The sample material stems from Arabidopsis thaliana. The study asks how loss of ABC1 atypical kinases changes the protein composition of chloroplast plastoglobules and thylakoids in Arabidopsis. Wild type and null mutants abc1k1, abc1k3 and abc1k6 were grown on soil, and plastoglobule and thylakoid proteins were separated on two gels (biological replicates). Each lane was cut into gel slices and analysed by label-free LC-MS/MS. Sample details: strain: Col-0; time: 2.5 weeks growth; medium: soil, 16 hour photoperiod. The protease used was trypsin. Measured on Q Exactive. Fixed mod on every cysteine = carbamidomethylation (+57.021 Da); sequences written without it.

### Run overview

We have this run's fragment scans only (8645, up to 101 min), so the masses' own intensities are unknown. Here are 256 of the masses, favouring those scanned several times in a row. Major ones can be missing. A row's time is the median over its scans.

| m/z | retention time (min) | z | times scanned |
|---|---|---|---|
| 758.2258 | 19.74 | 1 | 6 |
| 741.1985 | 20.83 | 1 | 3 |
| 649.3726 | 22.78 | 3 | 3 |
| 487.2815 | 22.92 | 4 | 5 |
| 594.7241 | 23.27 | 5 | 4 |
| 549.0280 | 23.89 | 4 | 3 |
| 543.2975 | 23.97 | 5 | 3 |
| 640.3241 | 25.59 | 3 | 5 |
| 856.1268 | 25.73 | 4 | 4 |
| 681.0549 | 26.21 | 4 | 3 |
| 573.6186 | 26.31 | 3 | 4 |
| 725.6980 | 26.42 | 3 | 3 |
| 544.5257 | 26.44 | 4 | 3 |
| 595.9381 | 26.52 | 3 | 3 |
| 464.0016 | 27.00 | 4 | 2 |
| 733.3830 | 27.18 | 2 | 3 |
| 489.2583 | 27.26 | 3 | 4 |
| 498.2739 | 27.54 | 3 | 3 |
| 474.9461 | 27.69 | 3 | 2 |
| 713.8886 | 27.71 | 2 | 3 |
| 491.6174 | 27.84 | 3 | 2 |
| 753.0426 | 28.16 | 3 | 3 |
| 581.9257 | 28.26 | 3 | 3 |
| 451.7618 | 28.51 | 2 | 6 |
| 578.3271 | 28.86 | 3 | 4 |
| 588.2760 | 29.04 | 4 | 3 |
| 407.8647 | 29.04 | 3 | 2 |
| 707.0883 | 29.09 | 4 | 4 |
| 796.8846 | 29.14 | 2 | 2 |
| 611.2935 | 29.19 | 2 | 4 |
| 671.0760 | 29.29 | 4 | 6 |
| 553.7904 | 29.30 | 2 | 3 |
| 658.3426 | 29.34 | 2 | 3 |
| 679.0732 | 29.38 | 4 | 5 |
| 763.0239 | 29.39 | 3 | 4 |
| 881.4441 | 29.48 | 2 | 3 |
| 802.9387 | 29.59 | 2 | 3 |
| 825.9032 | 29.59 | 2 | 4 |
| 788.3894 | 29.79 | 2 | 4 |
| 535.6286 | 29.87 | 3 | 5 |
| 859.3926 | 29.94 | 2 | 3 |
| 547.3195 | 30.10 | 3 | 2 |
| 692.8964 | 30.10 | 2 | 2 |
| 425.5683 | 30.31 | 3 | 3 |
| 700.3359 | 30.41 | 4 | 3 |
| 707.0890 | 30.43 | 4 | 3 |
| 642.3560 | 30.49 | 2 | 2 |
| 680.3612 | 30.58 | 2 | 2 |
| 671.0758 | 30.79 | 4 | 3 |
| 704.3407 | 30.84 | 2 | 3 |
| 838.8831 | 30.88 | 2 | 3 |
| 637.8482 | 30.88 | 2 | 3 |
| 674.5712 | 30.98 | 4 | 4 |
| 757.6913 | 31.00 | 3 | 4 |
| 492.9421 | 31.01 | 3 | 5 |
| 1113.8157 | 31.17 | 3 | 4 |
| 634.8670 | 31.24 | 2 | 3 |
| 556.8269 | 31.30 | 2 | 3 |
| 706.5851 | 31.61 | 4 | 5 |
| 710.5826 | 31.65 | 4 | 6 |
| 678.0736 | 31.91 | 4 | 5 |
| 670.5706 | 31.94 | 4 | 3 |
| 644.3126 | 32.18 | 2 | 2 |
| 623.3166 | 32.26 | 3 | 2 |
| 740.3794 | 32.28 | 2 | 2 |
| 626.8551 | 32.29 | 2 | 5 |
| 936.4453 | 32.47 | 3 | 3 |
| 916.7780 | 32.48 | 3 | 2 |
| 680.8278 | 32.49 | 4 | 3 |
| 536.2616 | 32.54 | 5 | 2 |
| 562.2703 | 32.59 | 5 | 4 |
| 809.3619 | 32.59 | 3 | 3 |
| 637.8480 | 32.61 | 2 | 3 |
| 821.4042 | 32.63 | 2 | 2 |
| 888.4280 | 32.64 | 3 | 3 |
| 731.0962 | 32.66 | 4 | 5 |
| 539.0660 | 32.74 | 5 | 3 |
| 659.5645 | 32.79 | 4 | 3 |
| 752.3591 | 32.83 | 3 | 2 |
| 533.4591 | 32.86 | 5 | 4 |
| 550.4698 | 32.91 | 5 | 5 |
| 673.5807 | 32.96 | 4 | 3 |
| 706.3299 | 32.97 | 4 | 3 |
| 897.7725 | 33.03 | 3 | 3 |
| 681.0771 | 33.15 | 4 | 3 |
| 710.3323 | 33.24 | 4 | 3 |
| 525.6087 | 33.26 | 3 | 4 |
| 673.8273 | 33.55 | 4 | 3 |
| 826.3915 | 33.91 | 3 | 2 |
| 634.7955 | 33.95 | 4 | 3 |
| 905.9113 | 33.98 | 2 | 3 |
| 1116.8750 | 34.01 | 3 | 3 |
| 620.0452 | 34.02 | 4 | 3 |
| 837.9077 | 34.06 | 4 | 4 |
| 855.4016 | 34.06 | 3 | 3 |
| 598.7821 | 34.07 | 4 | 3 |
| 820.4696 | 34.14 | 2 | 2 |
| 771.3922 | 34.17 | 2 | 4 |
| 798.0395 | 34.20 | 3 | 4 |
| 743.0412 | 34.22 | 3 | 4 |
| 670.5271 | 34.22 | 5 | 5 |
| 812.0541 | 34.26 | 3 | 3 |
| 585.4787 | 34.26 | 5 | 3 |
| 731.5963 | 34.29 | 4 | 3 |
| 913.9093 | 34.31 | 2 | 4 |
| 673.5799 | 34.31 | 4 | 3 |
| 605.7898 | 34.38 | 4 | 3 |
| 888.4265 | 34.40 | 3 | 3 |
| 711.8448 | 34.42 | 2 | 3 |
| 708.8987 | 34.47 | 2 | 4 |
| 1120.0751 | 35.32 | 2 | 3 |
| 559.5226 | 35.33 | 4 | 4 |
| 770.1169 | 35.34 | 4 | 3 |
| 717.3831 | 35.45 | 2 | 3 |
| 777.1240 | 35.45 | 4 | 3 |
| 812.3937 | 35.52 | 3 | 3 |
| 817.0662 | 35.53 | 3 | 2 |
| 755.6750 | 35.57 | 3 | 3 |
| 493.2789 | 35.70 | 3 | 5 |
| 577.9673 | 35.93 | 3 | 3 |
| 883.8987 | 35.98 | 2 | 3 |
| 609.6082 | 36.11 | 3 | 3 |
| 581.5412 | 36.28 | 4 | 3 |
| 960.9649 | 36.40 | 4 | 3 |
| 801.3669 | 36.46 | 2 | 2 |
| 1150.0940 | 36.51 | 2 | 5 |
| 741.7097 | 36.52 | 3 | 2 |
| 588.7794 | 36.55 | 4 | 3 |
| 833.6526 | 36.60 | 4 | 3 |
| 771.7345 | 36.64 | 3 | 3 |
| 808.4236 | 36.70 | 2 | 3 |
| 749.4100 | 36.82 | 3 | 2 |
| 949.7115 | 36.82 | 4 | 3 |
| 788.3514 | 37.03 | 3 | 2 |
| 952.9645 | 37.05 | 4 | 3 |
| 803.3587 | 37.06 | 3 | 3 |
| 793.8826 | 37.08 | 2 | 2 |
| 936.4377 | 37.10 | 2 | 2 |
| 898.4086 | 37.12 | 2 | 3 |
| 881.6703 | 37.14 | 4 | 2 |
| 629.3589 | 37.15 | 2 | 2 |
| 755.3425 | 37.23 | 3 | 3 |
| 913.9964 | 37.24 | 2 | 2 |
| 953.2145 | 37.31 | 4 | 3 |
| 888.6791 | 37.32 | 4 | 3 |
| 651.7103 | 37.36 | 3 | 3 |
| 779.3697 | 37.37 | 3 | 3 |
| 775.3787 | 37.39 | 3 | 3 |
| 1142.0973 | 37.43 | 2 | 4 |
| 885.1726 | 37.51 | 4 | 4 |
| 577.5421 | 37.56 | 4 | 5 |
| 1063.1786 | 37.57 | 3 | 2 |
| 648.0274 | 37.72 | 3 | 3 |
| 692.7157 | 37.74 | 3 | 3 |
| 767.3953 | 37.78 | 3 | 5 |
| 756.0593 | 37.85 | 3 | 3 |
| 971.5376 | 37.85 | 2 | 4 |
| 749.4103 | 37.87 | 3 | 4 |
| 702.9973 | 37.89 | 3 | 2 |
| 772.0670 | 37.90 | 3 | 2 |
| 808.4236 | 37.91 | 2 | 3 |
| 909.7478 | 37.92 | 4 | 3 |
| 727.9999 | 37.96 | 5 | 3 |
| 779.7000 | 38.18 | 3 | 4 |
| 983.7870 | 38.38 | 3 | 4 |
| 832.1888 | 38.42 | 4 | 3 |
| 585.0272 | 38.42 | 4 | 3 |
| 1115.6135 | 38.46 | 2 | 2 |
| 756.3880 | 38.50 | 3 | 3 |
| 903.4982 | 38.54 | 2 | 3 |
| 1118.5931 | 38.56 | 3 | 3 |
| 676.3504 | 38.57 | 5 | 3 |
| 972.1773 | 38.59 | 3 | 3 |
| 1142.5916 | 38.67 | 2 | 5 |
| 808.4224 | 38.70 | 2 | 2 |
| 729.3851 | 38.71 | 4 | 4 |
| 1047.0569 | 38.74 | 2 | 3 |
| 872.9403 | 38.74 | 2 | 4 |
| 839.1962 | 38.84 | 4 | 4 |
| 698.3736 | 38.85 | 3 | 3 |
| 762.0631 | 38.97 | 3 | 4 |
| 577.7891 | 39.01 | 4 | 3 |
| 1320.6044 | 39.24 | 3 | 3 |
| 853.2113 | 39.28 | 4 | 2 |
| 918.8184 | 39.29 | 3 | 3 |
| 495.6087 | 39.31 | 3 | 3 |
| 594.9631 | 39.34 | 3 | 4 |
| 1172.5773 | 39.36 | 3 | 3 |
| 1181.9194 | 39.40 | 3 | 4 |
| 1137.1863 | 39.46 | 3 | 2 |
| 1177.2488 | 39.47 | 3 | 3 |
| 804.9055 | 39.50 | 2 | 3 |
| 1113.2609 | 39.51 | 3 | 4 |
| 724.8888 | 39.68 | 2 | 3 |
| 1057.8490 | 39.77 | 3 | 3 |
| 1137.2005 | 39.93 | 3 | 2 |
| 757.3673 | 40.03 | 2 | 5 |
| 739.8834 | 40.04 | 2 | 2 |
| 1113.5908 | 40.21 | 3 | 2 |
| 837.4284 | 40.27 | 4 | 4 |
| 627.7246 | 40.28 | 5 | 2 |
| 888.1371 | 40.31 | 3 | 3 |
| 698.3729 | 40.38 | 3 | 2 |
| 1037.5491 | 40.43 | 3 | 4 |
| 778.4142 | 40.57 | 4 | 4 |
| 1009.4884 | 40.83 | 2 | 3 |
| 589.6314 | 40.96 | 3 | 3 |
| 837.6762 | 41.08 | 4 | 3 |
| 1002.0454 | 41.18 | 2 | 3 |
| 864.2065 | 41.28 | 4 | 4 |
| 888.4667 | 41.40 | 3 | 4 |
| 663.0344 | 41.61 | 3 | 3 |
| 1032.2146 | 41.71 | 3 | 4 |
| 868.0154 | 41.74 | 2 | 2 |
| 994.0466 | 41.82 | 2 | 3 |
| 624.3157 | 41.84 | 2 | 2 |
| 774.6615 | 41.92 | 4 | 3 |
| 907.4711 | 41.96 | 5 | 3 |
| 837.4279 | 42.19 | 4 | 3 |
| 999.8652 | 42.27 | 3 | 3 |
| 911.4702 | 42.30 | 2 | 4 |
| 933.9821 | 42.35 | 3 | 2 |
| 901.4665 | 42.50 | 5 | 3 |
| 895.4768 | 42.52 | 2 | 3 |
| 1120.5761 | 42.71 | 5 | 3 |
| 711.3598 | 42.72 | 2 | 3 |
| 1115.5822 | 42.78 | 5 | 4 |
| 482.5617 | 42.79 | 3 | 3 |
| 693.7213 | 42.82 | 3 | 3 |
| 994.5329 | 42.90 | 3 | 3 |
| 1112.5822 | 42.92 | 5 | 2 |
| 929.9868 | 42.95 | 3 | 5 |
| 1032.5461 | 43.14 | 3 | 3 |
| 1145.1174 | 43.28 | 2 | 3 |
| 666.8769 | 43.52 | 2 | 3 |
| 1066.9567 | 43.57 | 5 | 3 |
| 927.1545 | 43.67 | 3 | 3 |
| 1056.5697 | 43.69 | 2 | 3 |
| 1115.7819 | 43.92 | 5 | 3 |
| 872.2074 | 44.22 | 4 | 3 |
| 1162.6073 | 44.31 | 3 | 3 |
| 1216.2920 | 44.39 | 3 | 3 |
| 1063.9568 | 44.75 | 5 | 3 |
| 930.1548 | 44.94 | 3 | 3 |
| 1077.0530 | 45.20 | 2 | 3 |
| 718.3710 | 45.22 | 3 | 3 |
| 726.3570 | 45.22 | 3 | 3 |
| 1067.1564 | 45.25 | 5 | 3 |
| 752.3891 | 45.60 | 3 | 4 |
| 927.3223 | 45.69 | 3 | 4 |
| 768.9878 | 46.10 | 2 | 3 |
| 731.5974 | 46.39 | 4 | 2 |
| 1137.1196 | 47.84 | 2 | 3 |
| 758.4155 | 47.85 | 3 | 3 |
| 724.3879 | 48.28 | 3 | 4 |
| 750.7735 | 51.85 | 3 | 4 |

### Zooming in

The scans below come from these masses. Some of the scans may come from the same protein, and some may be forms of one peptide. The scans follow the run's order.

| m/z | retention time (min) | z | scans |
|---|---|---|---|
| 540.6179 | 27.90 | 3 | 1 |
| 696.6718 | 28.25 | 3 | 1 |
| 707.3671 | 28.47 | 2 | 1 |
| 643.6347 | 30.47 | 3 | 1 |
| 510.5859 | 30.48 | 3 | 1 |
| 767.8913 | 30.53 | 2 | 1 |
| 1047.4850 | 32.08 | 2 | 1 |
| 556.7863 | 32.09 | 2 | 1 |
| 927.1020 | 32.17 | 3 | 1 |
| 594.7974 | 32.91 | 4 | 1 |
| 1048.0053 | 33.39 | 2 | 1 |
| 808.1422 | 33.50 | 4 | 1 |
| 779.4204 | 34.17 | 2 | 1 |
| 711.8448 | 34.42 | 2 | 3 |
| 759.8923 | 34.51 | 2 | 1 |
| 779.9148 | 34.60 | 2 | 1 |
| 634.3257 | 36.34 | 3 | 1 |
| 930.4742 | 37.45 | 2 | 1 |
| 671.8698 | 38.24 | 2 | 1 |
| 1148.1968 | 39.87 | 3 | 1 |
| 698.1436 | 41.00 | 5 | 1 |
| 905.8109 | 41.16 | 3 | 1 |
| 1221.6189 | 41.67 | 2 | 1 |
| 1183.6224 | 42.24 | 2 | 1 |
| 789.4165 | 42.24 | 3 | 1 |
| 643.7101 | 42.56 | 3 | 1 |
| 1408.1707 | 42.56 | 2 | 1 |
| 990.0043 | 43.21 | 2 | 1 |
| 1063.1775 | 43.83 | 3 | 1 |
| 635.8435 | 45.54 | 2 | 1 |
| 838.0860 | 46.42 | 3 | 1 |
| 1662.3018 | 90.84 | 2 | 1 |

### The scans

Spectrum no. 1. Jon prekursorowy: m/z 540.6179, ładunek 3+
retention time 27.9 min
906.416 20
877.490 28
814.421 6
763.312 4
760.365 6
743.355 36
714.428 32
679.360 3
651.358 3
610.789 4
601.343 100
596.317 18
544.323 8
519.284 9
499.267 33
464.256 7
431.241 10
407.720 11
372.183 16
Top hit: LRNDPM(ox)YLGLQQR 99%
Protein: NAD-dependent malic enzyme 1, mitochondrial (NAD-ME1, Q9SIU0)
Fragment annotation: b6^2+ (372.183), y3 (431.241), b4 (499.267), prec-64^3+ (519.284), y4 (544.323), b5 (596.317), y5 (601.343), y6 (714.428), b6 (743.355), y7 (877.490), b7 (906.416)

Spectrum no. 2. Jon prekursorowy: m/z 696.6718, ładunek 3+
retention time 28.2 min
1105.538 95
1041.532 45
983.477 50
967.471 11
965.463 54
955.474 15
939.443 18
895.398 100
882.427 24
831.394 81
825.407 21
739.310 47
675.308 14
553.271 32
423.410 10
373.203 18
Top hit: AIHGGNFQGTPIGVSM(ox)DNTR 90%
Protein: Phenylalanine ammonia-lyase 1 (PAL1, P35510) (or a close relative)
Fragment annotation: y10^2+ (553.271), y6-64 (675.308), y6 (739.310), b8 (825.407), b9 (882.427), y8 (895.398), b10-18 (965.463), b10 (983.477), y10 (1105.538)

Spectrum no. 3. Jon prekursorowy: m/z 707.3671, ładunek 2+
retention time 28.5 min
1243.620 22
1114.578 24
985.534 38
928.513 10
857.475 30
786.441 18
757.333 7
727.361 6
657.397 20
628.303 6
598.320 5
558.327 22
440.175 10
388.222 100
Top hit: AVEEGAAEVGIPSGK 99%
Protein: Starch synthase 1, chloroplastic/amyloplastic (SS1, Q9FNF2)
Fragment annotation: y4 (388.222), y6 (558.327), y7 (657.397), b8 (757.333), y8 (786.441), y9 (857.475), y10 (928.513), y11 (985.534), y12 (1114.578), y13 (1243.620)

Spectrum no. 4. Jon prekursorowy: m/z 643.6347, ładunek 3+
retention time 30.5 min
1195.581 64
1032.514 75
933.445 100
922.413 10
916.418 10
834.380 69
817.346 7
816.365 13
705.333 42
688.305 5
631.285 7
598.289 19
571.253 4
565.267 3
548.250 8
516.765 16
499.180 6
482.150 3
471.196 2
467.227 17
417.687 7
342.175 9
Top hit: no confident match

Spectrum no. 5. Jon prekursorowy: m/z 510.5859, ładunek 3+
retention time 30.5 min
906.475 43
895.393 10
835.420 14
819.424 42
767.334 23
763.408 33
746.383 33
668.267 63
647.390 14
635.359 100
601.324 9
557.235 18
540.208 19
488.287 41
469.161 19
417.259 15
Top hit: DSHEAQVQFALER 99%
Protein: Probable methyltransferase PMT2 (At1g26850, B9DFI7)
Fragment annotation: b4 (469.161), y4 (488.287), b5 (540.208), y5 (635.359), b6 (668.267), y6-17 (746.383), y6 (763.408), b7 (767.334), b8 (895.393)

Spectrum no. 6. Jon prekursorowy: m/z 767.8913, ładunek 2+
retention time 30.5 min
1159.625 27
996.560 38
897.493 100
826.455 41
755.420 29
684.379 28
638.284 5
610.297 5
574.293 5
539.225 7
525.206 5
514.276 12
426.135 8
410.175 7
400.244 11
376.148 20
Top hit: LDM(ox)YVAAAGINPQR 99%
Protein: NAD-dependent malic enzyme 2, mitochondrial (NAD-ME2, Q8L7K9)
Fragment annotation: b3 (376.148), int(M(ox)YV) (410.175), int(DM(ox)Y) (426.135), y4 (514.276), int(DM(ox)YV) (525.206), b4 (539.225), b5-64 (574.293), b5 (638.284), y6 (684.379), y7 (755.420), y8 (826.455), y9 (897.493), y10 (996.560), y11 (1159.625)

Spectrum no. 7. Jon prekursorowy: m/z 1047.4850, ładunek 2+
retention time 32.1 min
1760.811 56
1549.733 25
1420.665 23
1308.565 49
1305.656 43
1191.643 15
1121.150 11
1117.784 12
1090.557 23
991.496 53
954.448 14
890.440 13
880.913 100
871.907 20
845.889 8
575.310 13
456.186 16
Top hit: EGFPNEDNTVTSEVTETPK 99%
Protein: Protein LIKE EARLY STARVATION, chloroplastic (LESV, Q5EAH9)
Fragment annotation: y5 (575.310), y16-18^2+ (871.907), y16^2+ (880.913), y8 (890.440), y17^2+ (954.448), y9 (991.496), y10 (1090.557), y12 (1305.656), y13 (1420.665), y14 (1549.733), y16 (1760.811)

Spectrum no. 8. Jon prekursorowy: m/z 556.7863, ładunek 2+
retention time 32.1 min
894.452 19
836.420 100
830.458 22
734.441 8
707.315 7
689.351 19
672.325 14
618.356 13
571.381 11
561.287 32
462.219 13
Top hit: YIFQVEEGK 99%
Protein: Long chain acyl-CoA synthetase 4 (LACS4, Q9T0A0)
Fragment annotation: y4 (462.219), y5 (561.287), y6-17 (672.325), y6 (689.351), y7 (836.420)

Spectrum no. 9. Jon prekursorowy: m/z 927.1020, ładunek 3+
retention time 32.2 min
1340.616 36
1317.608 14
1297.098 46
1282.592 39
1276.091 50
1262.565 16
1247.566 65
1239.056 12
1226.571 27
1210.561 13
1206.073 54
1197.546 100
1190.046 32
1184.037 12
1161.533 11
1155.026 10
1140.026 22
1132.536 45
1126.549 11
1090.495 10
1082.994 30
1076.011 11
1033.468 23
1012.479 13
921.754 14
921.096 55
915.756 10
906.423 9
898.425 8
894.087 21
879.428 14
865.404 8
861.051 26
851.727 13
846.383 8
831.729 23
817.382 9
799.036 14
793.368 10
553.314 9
Top hit: unidentified

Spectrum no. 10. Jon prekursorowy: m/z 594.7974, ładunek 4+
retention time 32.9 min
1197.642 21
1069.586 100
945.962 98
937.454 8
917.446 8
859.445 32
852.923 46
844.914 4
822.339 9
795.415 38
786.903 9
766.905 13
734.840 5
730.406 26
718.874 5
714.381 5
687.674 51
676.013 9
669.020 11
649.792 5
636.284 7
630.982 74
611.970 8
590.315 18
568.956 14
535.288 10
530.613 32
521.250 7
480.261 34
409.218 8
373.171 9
Top hit: no confident match

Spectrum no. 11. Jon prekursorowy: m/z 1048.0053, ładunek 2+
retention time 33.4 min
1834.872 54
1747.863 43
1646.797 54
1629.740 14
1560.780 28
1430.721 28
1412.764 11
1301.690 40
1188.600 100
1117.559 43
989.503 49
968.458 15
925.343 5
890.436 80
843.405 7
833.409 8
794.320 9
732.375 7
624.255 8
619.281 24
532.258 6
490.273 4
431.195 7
Top hit: M(ox)ISTSEEIAQVGTISANGDR 99%
Protein: Chaperonin CPN60-like 1, mitochondrial (At2g33210, Q8L7B5)
Fragment annotation: b4-18 (431.195), y5 (532.258), y6 (619.281), y7 (732.375), b7 (794.320), y8 (833.409), y9 (890.436), y10 (989.503), y11 (1117.559), y12 (1188.600), y13 (1301.690), y14 (1430.721), y16-17 (1629.740), y16 (1646.797), y17 (1747.863), y18 (1834.872)

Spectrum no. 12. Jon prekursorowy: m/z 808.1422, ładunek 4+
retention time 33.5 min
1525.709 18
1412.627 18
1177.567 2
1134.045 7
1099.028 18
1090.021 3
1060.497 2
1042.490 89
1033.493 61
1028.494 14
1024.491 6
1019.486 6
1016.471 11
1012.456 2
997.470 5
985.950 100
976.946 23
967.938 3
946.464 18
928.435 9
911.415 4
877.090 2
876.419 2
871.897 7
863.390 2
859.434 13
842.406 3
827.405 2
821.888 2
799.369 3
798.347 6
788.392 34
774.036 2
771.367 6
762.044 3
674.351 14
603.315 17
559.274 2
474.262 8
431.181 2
Top hit: EAETKPSSETLSTEHDLDLISSANAEEVAR 90%
Protein: Protein LIKE EARLY STARVATION, chloroplastic (LESV, Q5EAH9)
Fragment annotation: b4 (431.181), y4 (474.262), b5 (559.274), y5 (603.315), y6 (674.351), b21^3+ (762.044), y7-17 (771.367), y7 (788.392), y8-17 (842.406), y8 (859.434), b16-17^2+ (863.390), b16^2+ (871.897), b25^3+ (876.419), b17^2+ (928.435), y9 (946.464), b18-18^2+ (976.946), b18^2+ (985.950), y10-17 (1016.471), y10 (1033.493), b19^2+ (1042.490), b10 (1060.497), b20-18^2+ (1090.021), b20^2+ (1099.028), b21-17^2+ (1134.045), b22-17^2+ (1177.567)

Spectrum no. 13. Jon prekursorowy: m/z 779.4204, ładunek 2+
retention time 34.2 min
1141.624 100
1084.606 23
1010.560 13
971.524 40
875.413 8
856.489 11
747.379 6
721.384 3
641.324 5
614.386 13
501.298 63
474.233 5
Top hit: MATLGIDNQLPTGVK 90%
Protein: Phytyl ester synthase 1, chloroplastic (PES1, Q9ZVN2)
Fragment annotation: b5 (474.233), y5 (501.298), y6 (614.386), y8 (856.489), y9 (971.524), y10 (1084.606), y11 (1141.624)

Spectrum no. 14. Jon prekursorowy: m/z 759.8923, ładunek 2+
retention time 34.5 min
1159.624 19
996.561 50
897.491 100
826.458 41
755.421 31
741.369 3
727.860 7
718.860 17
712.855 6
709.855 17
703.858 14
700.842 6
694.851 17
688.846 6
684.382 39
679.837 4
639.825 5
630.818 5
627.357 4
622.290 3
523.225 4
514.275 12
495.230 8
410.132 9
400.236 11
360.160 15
Against scan 6, the neutral mass is about 16.00 Da lighter. The peaks in common include that scan's y4, y6, y7, y8, y9, y10 and y11. Moved by the same mass: scan 6's b4 to 523.225, b5 to 622.290.
Top hit: LDMYVAAAGINPQR 99%
Protein: NAD-dependent malic enzyme 2, mitochondrial (NAD-ME2, Q8L7K9)
Fragment annotation: b3 (360.160), y3 (400.236), a4 (495.230), y4 (514.275), b4 (523.225), b5 (622.290), y5 (627.357), y6 (684.382), y7 (755.421), y8 (826.458), y9 (897.491), y10 (996.561), y11 (1159.624)

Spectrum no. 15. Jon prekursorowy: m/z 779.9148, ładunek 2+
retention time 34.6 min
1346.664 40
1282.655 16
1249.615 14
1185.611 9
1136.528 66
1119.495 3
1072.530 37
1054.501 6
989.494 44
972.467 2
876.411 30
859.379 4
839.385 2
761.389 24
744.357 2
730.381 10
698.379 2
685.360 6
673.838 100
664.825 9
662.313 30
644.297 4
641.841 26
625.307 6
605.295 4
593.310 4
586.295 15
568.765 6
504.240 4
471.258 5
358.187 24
Top hit: VLPIM(ox)LDVGTNNEK 99%
Protein: NAD-dependent malic enzyme 2, mitochondrial (NAD-ME2, Q8L7K9)
Fragment annotation: y4 (504.240), y10^2+ (568.765), int(PIM(ox)LD) (586.295), y11-64^2+ (593.310), y5 (605.295), y11^2+ (625.307), y12-64^2+ (641.841), y6-18 (644.297), y6 (662.313), y12-18^2+ (664.825), y12^2+ (673.838), int(PIM(ox)LDV) (685.360), y13-64^2+ (698.379), y13^2+ (730.381), y7-17 (744.357), y7 (761.389), y8-17 (859.379), y8 (876.411), y9-17 (972.467), y9 (989.494), y10-64 (1072.530), y10-17 (1119.495), y10 (1136.528), y11-64 (1185.611), y11 (1249.615), y12 (1346.664)

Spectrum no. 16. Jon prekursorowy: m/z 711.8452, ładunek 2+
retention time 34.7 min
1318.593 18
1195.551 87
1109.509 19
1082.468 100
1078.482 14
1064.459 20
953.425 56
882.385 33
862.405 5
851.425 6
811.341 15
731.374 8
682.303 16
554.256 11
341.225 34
Top hit: NLIEAAEQDYEK 99%
Protein: Chaperonin 60 subunit beta 3, chloroplastic (CPN60B3, C0Z361)
Fragment annotation: b3 (341.225), y4 (554.256), y5 (682.303), y6 (811.341), b8-18 (851.425), y7 (882.385), y8 (953.425), y9-18 (1064.459), y9 (1082.468), y10 (1195.551)

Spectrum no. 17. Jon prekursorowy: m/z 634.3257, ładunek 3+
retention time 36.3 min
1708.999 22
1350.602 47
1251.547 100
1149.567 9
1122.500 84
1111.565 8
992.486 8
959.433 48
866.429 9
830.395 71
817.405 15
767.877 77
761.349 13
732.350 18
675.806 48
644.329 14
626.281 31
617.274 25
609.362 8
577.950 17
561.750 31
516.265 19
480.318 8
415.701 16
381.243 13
Top hit: GLPVALVEYEGEQHGFR 99%
Protein: Alpha/beta-Hydrolases superfamily protein (MAB16.20, F4K2Y3)
Fragment annotation: y7^2+ (415.701), int(PVALV) (480.318), y4 (516.265), y9^2+ (561.750), int(PVALVE) (609.362), y10-18^2+ (617.274), y10^2+ (626.281), y5 (644.329), y11^2+ (675.806), y12^2+ (732.350), y13^2+ (767.877), y14^2+ (817.405), y7 (830.395), y8 (959.433), y9 (1122.500), y10 (1251.547), y11 (1350.602)

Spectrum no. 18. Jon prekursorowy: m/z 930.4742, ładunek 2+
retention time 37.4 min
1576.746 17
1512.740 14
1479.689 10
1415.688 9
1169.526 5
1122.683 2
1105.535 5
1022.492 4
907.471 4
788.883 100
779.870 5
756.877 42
Top hit: GLLPPNVM(ox)DSEQQIFR 90%
Protein: NAD-dependent malic enzyme 1, mitochondrial (NAD-ME1, Q9SIU0)
Fragment annotation: y13-64^2+ (756.877), y13-18^2+ (779.870), y13^2+ (788.883), y7 (907.471), y8 (1022.492), y9-64 (1105.535), y9 (1169.526), y12-64 (1415.688), y12 (1479.689), y13-64 (1512.740), y13 (1576.746)

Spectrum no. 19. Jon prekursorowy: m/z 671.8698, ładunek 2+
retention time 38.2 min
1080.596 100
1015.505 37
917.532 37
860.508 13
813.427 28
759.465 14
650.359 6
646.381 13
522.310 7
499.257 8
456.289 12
Top hit: YVYGTILDSIAK 90%
Protein: Carotenoid 9,10(9',10')-cleavage dioxygenase 1 (CCD1, O65572)
Fragment annotation: y6 (646.381), y7 (759.465), y8 (860.508), y9 (917.532), y10 (1080.596)

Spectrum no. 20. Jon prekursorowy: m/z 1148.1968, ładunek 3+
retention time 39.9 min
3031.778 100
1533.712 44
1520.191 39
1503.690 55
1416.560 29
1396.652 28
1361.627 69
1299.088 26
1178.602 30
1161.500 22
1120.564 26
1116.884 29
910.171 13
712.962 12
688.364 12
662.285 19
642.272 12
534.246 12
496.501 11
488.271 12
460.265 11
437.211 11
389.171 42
Top hit: no peptide assigned

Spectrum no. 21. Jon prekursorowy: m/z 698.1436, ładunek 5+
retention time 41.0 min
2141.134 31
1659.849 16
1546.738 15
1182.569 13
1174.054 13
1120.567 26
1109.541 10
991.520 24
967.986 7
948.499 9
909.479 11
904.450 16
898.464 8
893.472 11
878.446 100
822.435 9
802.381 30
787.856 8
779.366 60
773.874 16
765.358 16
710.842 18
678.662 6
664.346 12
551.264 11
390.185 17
Top hit: no peptide assigned

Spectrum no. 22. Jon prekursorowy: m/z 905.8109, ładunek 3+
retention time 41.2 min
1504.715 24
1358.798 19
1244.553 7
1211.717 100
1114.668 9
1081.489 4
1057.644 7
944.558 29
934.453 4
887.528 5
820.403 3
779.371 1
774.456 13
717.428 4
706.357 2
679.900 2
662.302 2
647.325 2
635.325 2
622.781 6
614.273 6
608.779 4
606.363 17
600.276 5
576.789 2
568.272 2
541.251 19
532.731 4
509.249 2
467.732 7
Top hit: VGHVNQANNM(ox)YLFPGIGLGTLLSGAR 99%
Protein: NAD-dependent malic enzyme 2, mitochondrial (NAD-ME2, Q8L7K9)
Fragment annotation: b9^2+ (467.732), b10-17^2+ (532.731), b10^2+ (541.251), y13^2+ (606.363), b11-17^2+ (614.273), b11^2+ (622.781), b6 (635.325), y14^2+ (679.900), b7 (706.357), y7 (717.428), y8 (774.456), b8 (820.403), y9 (887.528), b9 (934.453), y10 (944.558), y11 (1057.644), b10 (1081.489), y12 (1114.668), y13 (1211.717), b11 (1244.553), y14 (1358.798), b13 (1504.715)

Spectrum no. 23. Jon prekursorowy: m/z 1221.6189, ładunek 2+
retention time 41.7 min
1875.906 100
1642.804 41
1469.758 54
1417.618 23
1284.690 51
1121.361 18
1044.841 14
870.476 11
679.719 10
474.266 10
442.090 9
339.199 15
Top hit: LDPLQSFGDGQATLEGPIEEVAR 60%
Protein: 5'-nucleotidase domain-containing protein 4 (AN1_LOCUS25143, A0A654G9M2), if the peptide is right
Fragment annotation: y4 (474.266), y12 (1284.690), y14 (1469.758), y18 (1875.906)

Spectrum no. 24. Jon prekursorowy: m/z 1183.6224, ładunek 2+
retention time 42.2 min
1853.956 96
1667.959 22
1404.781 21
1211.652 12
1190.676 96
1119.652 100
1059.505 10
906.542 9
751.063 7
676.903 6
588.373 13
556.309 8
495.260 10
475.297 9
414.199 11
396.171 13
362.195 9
Top hit: EGVAGVADTYNVAPFSSILLQSK 60%
Protein: Isoamylase 3, chloroplastic (ISA3, Q9M0S5), if the peptide is right
Fragment annotation: b5 (414.199), b6-18 (495.260), y5 (588.373), y10 (1119.652), y11 (1190.676), y17 (1853.956)

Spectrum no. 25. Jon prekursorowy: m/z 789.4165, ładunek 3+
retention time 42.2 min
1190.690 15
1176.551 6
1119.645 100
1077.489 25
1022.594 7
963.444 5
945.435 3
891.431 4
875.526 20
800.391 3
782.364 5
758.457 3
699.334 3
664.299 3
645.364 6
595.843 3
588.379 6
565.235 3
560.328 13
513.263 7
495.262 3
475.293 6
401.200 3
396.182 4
Top hit: EGVAGVADTYNVAPFSSILLQSK 99%
Protein: Isoamylase 3, chloroplastic (ISA3, Q9M0S5)
Fragment annotation: b5-18 (396.182), y4 (475.293), b6-18 (495.262), b6 (513.263), y10^2+ (560.328), y5 (588.379), y11^2+ (595.843), int(PFSSIL) (645.364), b8 (699.334), b9-18 (782.364), b9 (800.391), y8 (875.526), b10-18 (945.435), b10 (963.444), y9 (1022.594), b11 (1077.489), y10 (1119.645), b12 (1176.551), y11 (1190.690)

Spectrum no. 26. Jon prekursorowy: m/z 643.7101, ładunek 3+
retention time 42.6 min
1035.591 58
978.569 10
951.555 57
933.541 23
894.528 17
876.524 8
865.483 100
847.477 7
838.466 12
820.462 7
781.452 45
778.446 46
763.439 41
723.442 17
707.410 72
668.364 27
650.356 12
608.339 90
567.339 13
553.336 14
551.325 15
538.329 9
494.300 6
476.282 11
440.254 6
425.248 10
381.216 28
Top hit: EVKPDVLLGLSAVGGLFSK 99%
Protein: NAD-dependent malic enzyme 1, mitochondrial (NAD-ME1, Q9SIU0)
Fragment annotation: y3 (381.216), int(VKPD) (440.254), b9^2+ (476.282), y4 (494.300), int(PDVLL) (538.329), y5 (551.325), b11-18^2+ (567.339), y6 (608.339), b6-18 (650.356), b6 (668.364), y7 (707.410), b7-18 (763.439), y8 (778.446), b7 (781.452), y9-18 (847.477), y9 (865.483), b8-18 (876.524), b8 (894.528), b9-18 (933.541), b9 (951.555), y10 (978.569), y11 (1035.591)

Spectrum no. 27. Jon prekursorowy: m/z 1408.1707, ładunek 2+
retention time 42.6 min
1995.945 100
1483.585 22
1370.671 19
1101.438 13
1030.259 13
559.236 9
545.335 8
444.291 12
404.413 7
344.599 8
Top hit: DTVENFNPYAEGGAGTGTGWVFTPLSK 60%
Protein: Starch synthase 1, chloroplastic/amyloplastic (SS1, Q9FNF2), if the peptide is right
Fragment annotation: y5 (545.335), b5 (559.236), y20 (1995.945)

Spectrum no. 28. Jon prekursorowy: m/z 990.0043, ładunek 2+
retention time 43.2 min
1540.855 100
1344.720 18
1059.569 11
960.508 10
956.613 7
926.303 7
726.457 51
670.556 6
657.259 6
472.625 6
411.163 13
Top hit: SM(ox)GFPVDGLAFDPELVIR 60%
Protein: 5'-nucleotidase domain-containing protein 4 (AN1_LOCUS25143, A0A654G9M2), if the peptide is right
Fragment annotation: y6 (726.457), y9 (1059.569), y12 (1344.720), y14 (1540.855)

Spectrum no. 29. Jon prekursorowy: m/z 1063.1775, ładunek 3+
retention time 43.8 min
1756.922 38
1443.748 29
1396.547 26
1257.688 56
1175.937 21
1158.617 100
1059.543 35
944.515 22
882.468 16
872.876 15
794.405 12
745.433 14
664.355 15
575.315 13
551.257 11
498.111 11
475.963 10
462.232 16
Top hit: M(ox)LGNTETAFDSAQSQFWVVDAQGLITEGR 90%
Protein: NAD-dependent malic enzyme 1, mitochondrial (NAD-ME1, Q9SIU0)
Fragment annotation: y4 (462.232), y5 (575.315), y7 (745.433), y9 (944.515), y10 (1059.543), y11 (1158.617), y12 (1257.688), y13 (1443.748)

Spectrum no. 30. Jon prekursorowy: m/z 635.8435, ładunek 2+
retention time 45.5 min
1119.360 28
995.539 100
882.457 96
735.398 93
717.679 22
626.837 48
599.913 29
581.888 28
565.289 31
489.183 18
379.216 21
Top hit: QFLFGLWGFR 99%
Protein: Protein TIC 56, chloroplastic (TIC56, Q7Y1W1)
Fragment annotation: y3 (379.216), y4 (565.289), prec-18^2+ (626.837), y6 (735.398), y7 (882.457), y8 (995.539)

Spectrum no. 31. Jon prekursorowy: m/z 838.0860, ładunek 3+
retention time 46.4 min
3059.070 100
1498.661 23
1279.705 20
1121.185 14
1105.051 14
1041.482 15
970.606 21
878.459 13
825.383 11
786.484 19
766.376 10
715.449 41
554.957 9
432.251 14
Top hit: FCMFNDDVQGTAGVALAGLLGTVR 60%
Protein: NAD-dependent malic enzyme 2, mitochondrial (NAD-ME2, Q8L7K9), if the peptide is right
Fragment annotation: y4 (432.251), y7 (715.449), y8 (786.484), y10 (970.606)

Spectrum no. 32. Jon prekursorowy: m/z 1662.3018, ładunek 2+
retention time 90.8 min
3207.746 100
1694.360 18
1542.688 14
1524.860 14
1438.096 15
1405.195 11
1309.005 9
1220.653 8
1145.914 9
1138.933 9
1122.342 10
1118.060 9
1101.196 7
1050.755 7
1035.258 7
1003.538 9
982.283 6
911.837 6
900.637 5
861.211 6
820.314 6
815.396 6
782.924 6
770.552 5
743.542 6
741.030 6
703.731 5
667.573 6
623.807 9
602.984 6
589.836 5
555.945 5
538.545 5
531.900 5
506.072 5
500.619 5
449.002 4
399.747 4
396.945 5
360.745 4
Top hit: unassigned

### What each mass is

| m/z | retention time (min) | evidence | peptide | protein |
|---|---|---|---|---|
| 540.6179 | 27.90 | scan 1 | LRNDPM(ox)YLGLQQR | NAD-ME1 |
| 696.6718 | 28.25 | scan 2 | AIHGGNFQGTPIGVSM(ox)DNTR | PAL1 (or a close relative) |
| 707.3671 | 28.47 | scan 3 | AVEEGAAEVGIPSGK | SS1 |
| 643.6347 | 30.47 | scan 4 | unknown | - |
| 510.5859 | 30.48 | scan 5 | DSHEAQVQFALER | At1g26850 |
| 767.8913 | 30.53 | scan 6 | LDM(ox)YVAAAGINPQR | NAD-ME2 |
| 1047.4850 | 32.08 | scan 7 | EGFPNEDNTVTSEVTETPK | LESV |
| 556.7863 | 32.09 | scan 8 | YIFQVEEGK | LACS4 |
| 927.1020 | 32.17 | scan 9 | unknown | - |
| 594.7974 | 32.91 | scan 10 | unknown | - |
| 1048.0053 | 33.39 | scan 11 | M(ox)ISTSEEIAQVGTISANGDR | At2g33210 |
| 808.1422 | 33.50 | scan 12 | EAETKPSSETLSTEHDLDLISSANAEEVAR | LESV |
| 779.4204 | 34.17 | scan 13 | MATLGIDNQLPTGVK | PES1 |
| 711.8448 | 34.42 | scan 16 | NLIEAAEQDYEK | CPN60B3 |
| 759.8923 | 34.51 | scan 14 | LDMYVAAAGINPQR | NAD-ME2 |
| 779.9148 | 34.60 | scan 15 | VLPIM(ox)LDVGTNNEK | NAD-ME2 |
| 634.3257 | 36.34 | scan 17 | GLPVALVEYEGEQHGFR | MAB16.20 |
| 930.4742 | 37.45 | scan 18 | GLLPPNVM(ox)DSEQQIFR | NAD-ME1 |
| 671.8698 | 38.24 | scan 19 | YVYGTILDSIAK | CCD1 |
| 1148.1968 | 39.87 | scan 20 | unknown | - |
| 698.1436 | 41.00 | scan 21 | unknown | - |
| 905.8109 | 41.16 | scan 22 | VGHVNQANNM(ox)YLFPGIGLGTLLSGAR | NAD-ME2 |
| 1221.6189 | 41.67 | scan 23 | LDPLQSFGDGQATLEGPIEEVAR (uncertain) | 5'-nucleotidase domain-containing protein 4 (A0A654G9M2), if the peptide is right |
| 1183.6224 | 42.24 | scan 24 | EGVAGVADTYNVAPFSSILLQSK (uncertain) | ISA3, if the peptide is right |
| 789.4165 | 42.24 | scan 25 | EGVAGVADTYNVAPFSSILLQSK | ISA3 |
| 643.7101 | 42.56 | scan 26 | EVKPDVLLGLSAVGGLFSK | NAD-ME1 |
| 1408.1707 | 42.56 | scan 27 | DTVENFNPYAEGGAGTGTGWVFTPLSK (uncertain) | SS1, if the peptide is right |
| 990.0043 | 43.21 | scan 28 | SM(ox)GFPVDGLAFDPELVIR (uncertain) | 5'-nucleotidase domain-containing protein 4 (A0A654G9M2), if the peptide is right |
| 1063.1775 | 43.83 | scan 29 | M(ox)LGNTETAFDSAQSQFWVVDAQGLITEGR | NAD-ME1 |
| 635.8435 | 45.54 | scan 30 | QFLFGLWGFR | TIC56 |
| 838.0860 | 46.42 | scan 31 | FCMFNDDVQGTAGVALAGLLGTVR (uncertain) | NAD-ME2, if the peptide is right |
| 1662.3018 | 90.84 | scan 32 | unknown | - |

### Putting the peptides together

- Scans 1, 18, 26 and 29: 4 peptides of NAD-dependent malic enzyme 1, mitochondrial (NAD-ME1, Q9SIU0). These scans cover residues 73-88, 243-255, 363-391 and 425-443 of its 623 residues.
- Scans 6, 14, 15 and 22: 3 peptides of NAD-dependent malic enzyme 2, mitochondrial (NAD-ME2, Q8L7K9). These scans cover residues 208-235 and 487-512 of its 607 residues. Scan 31 may belong here too.
- Scans 7 and 12: 2 peptides of Protein LIKE EARLY STARVATION, chloroplastic (LESV, Q5EAH9). These scans cover residues 153-171 and 270-299 of its 578 residues.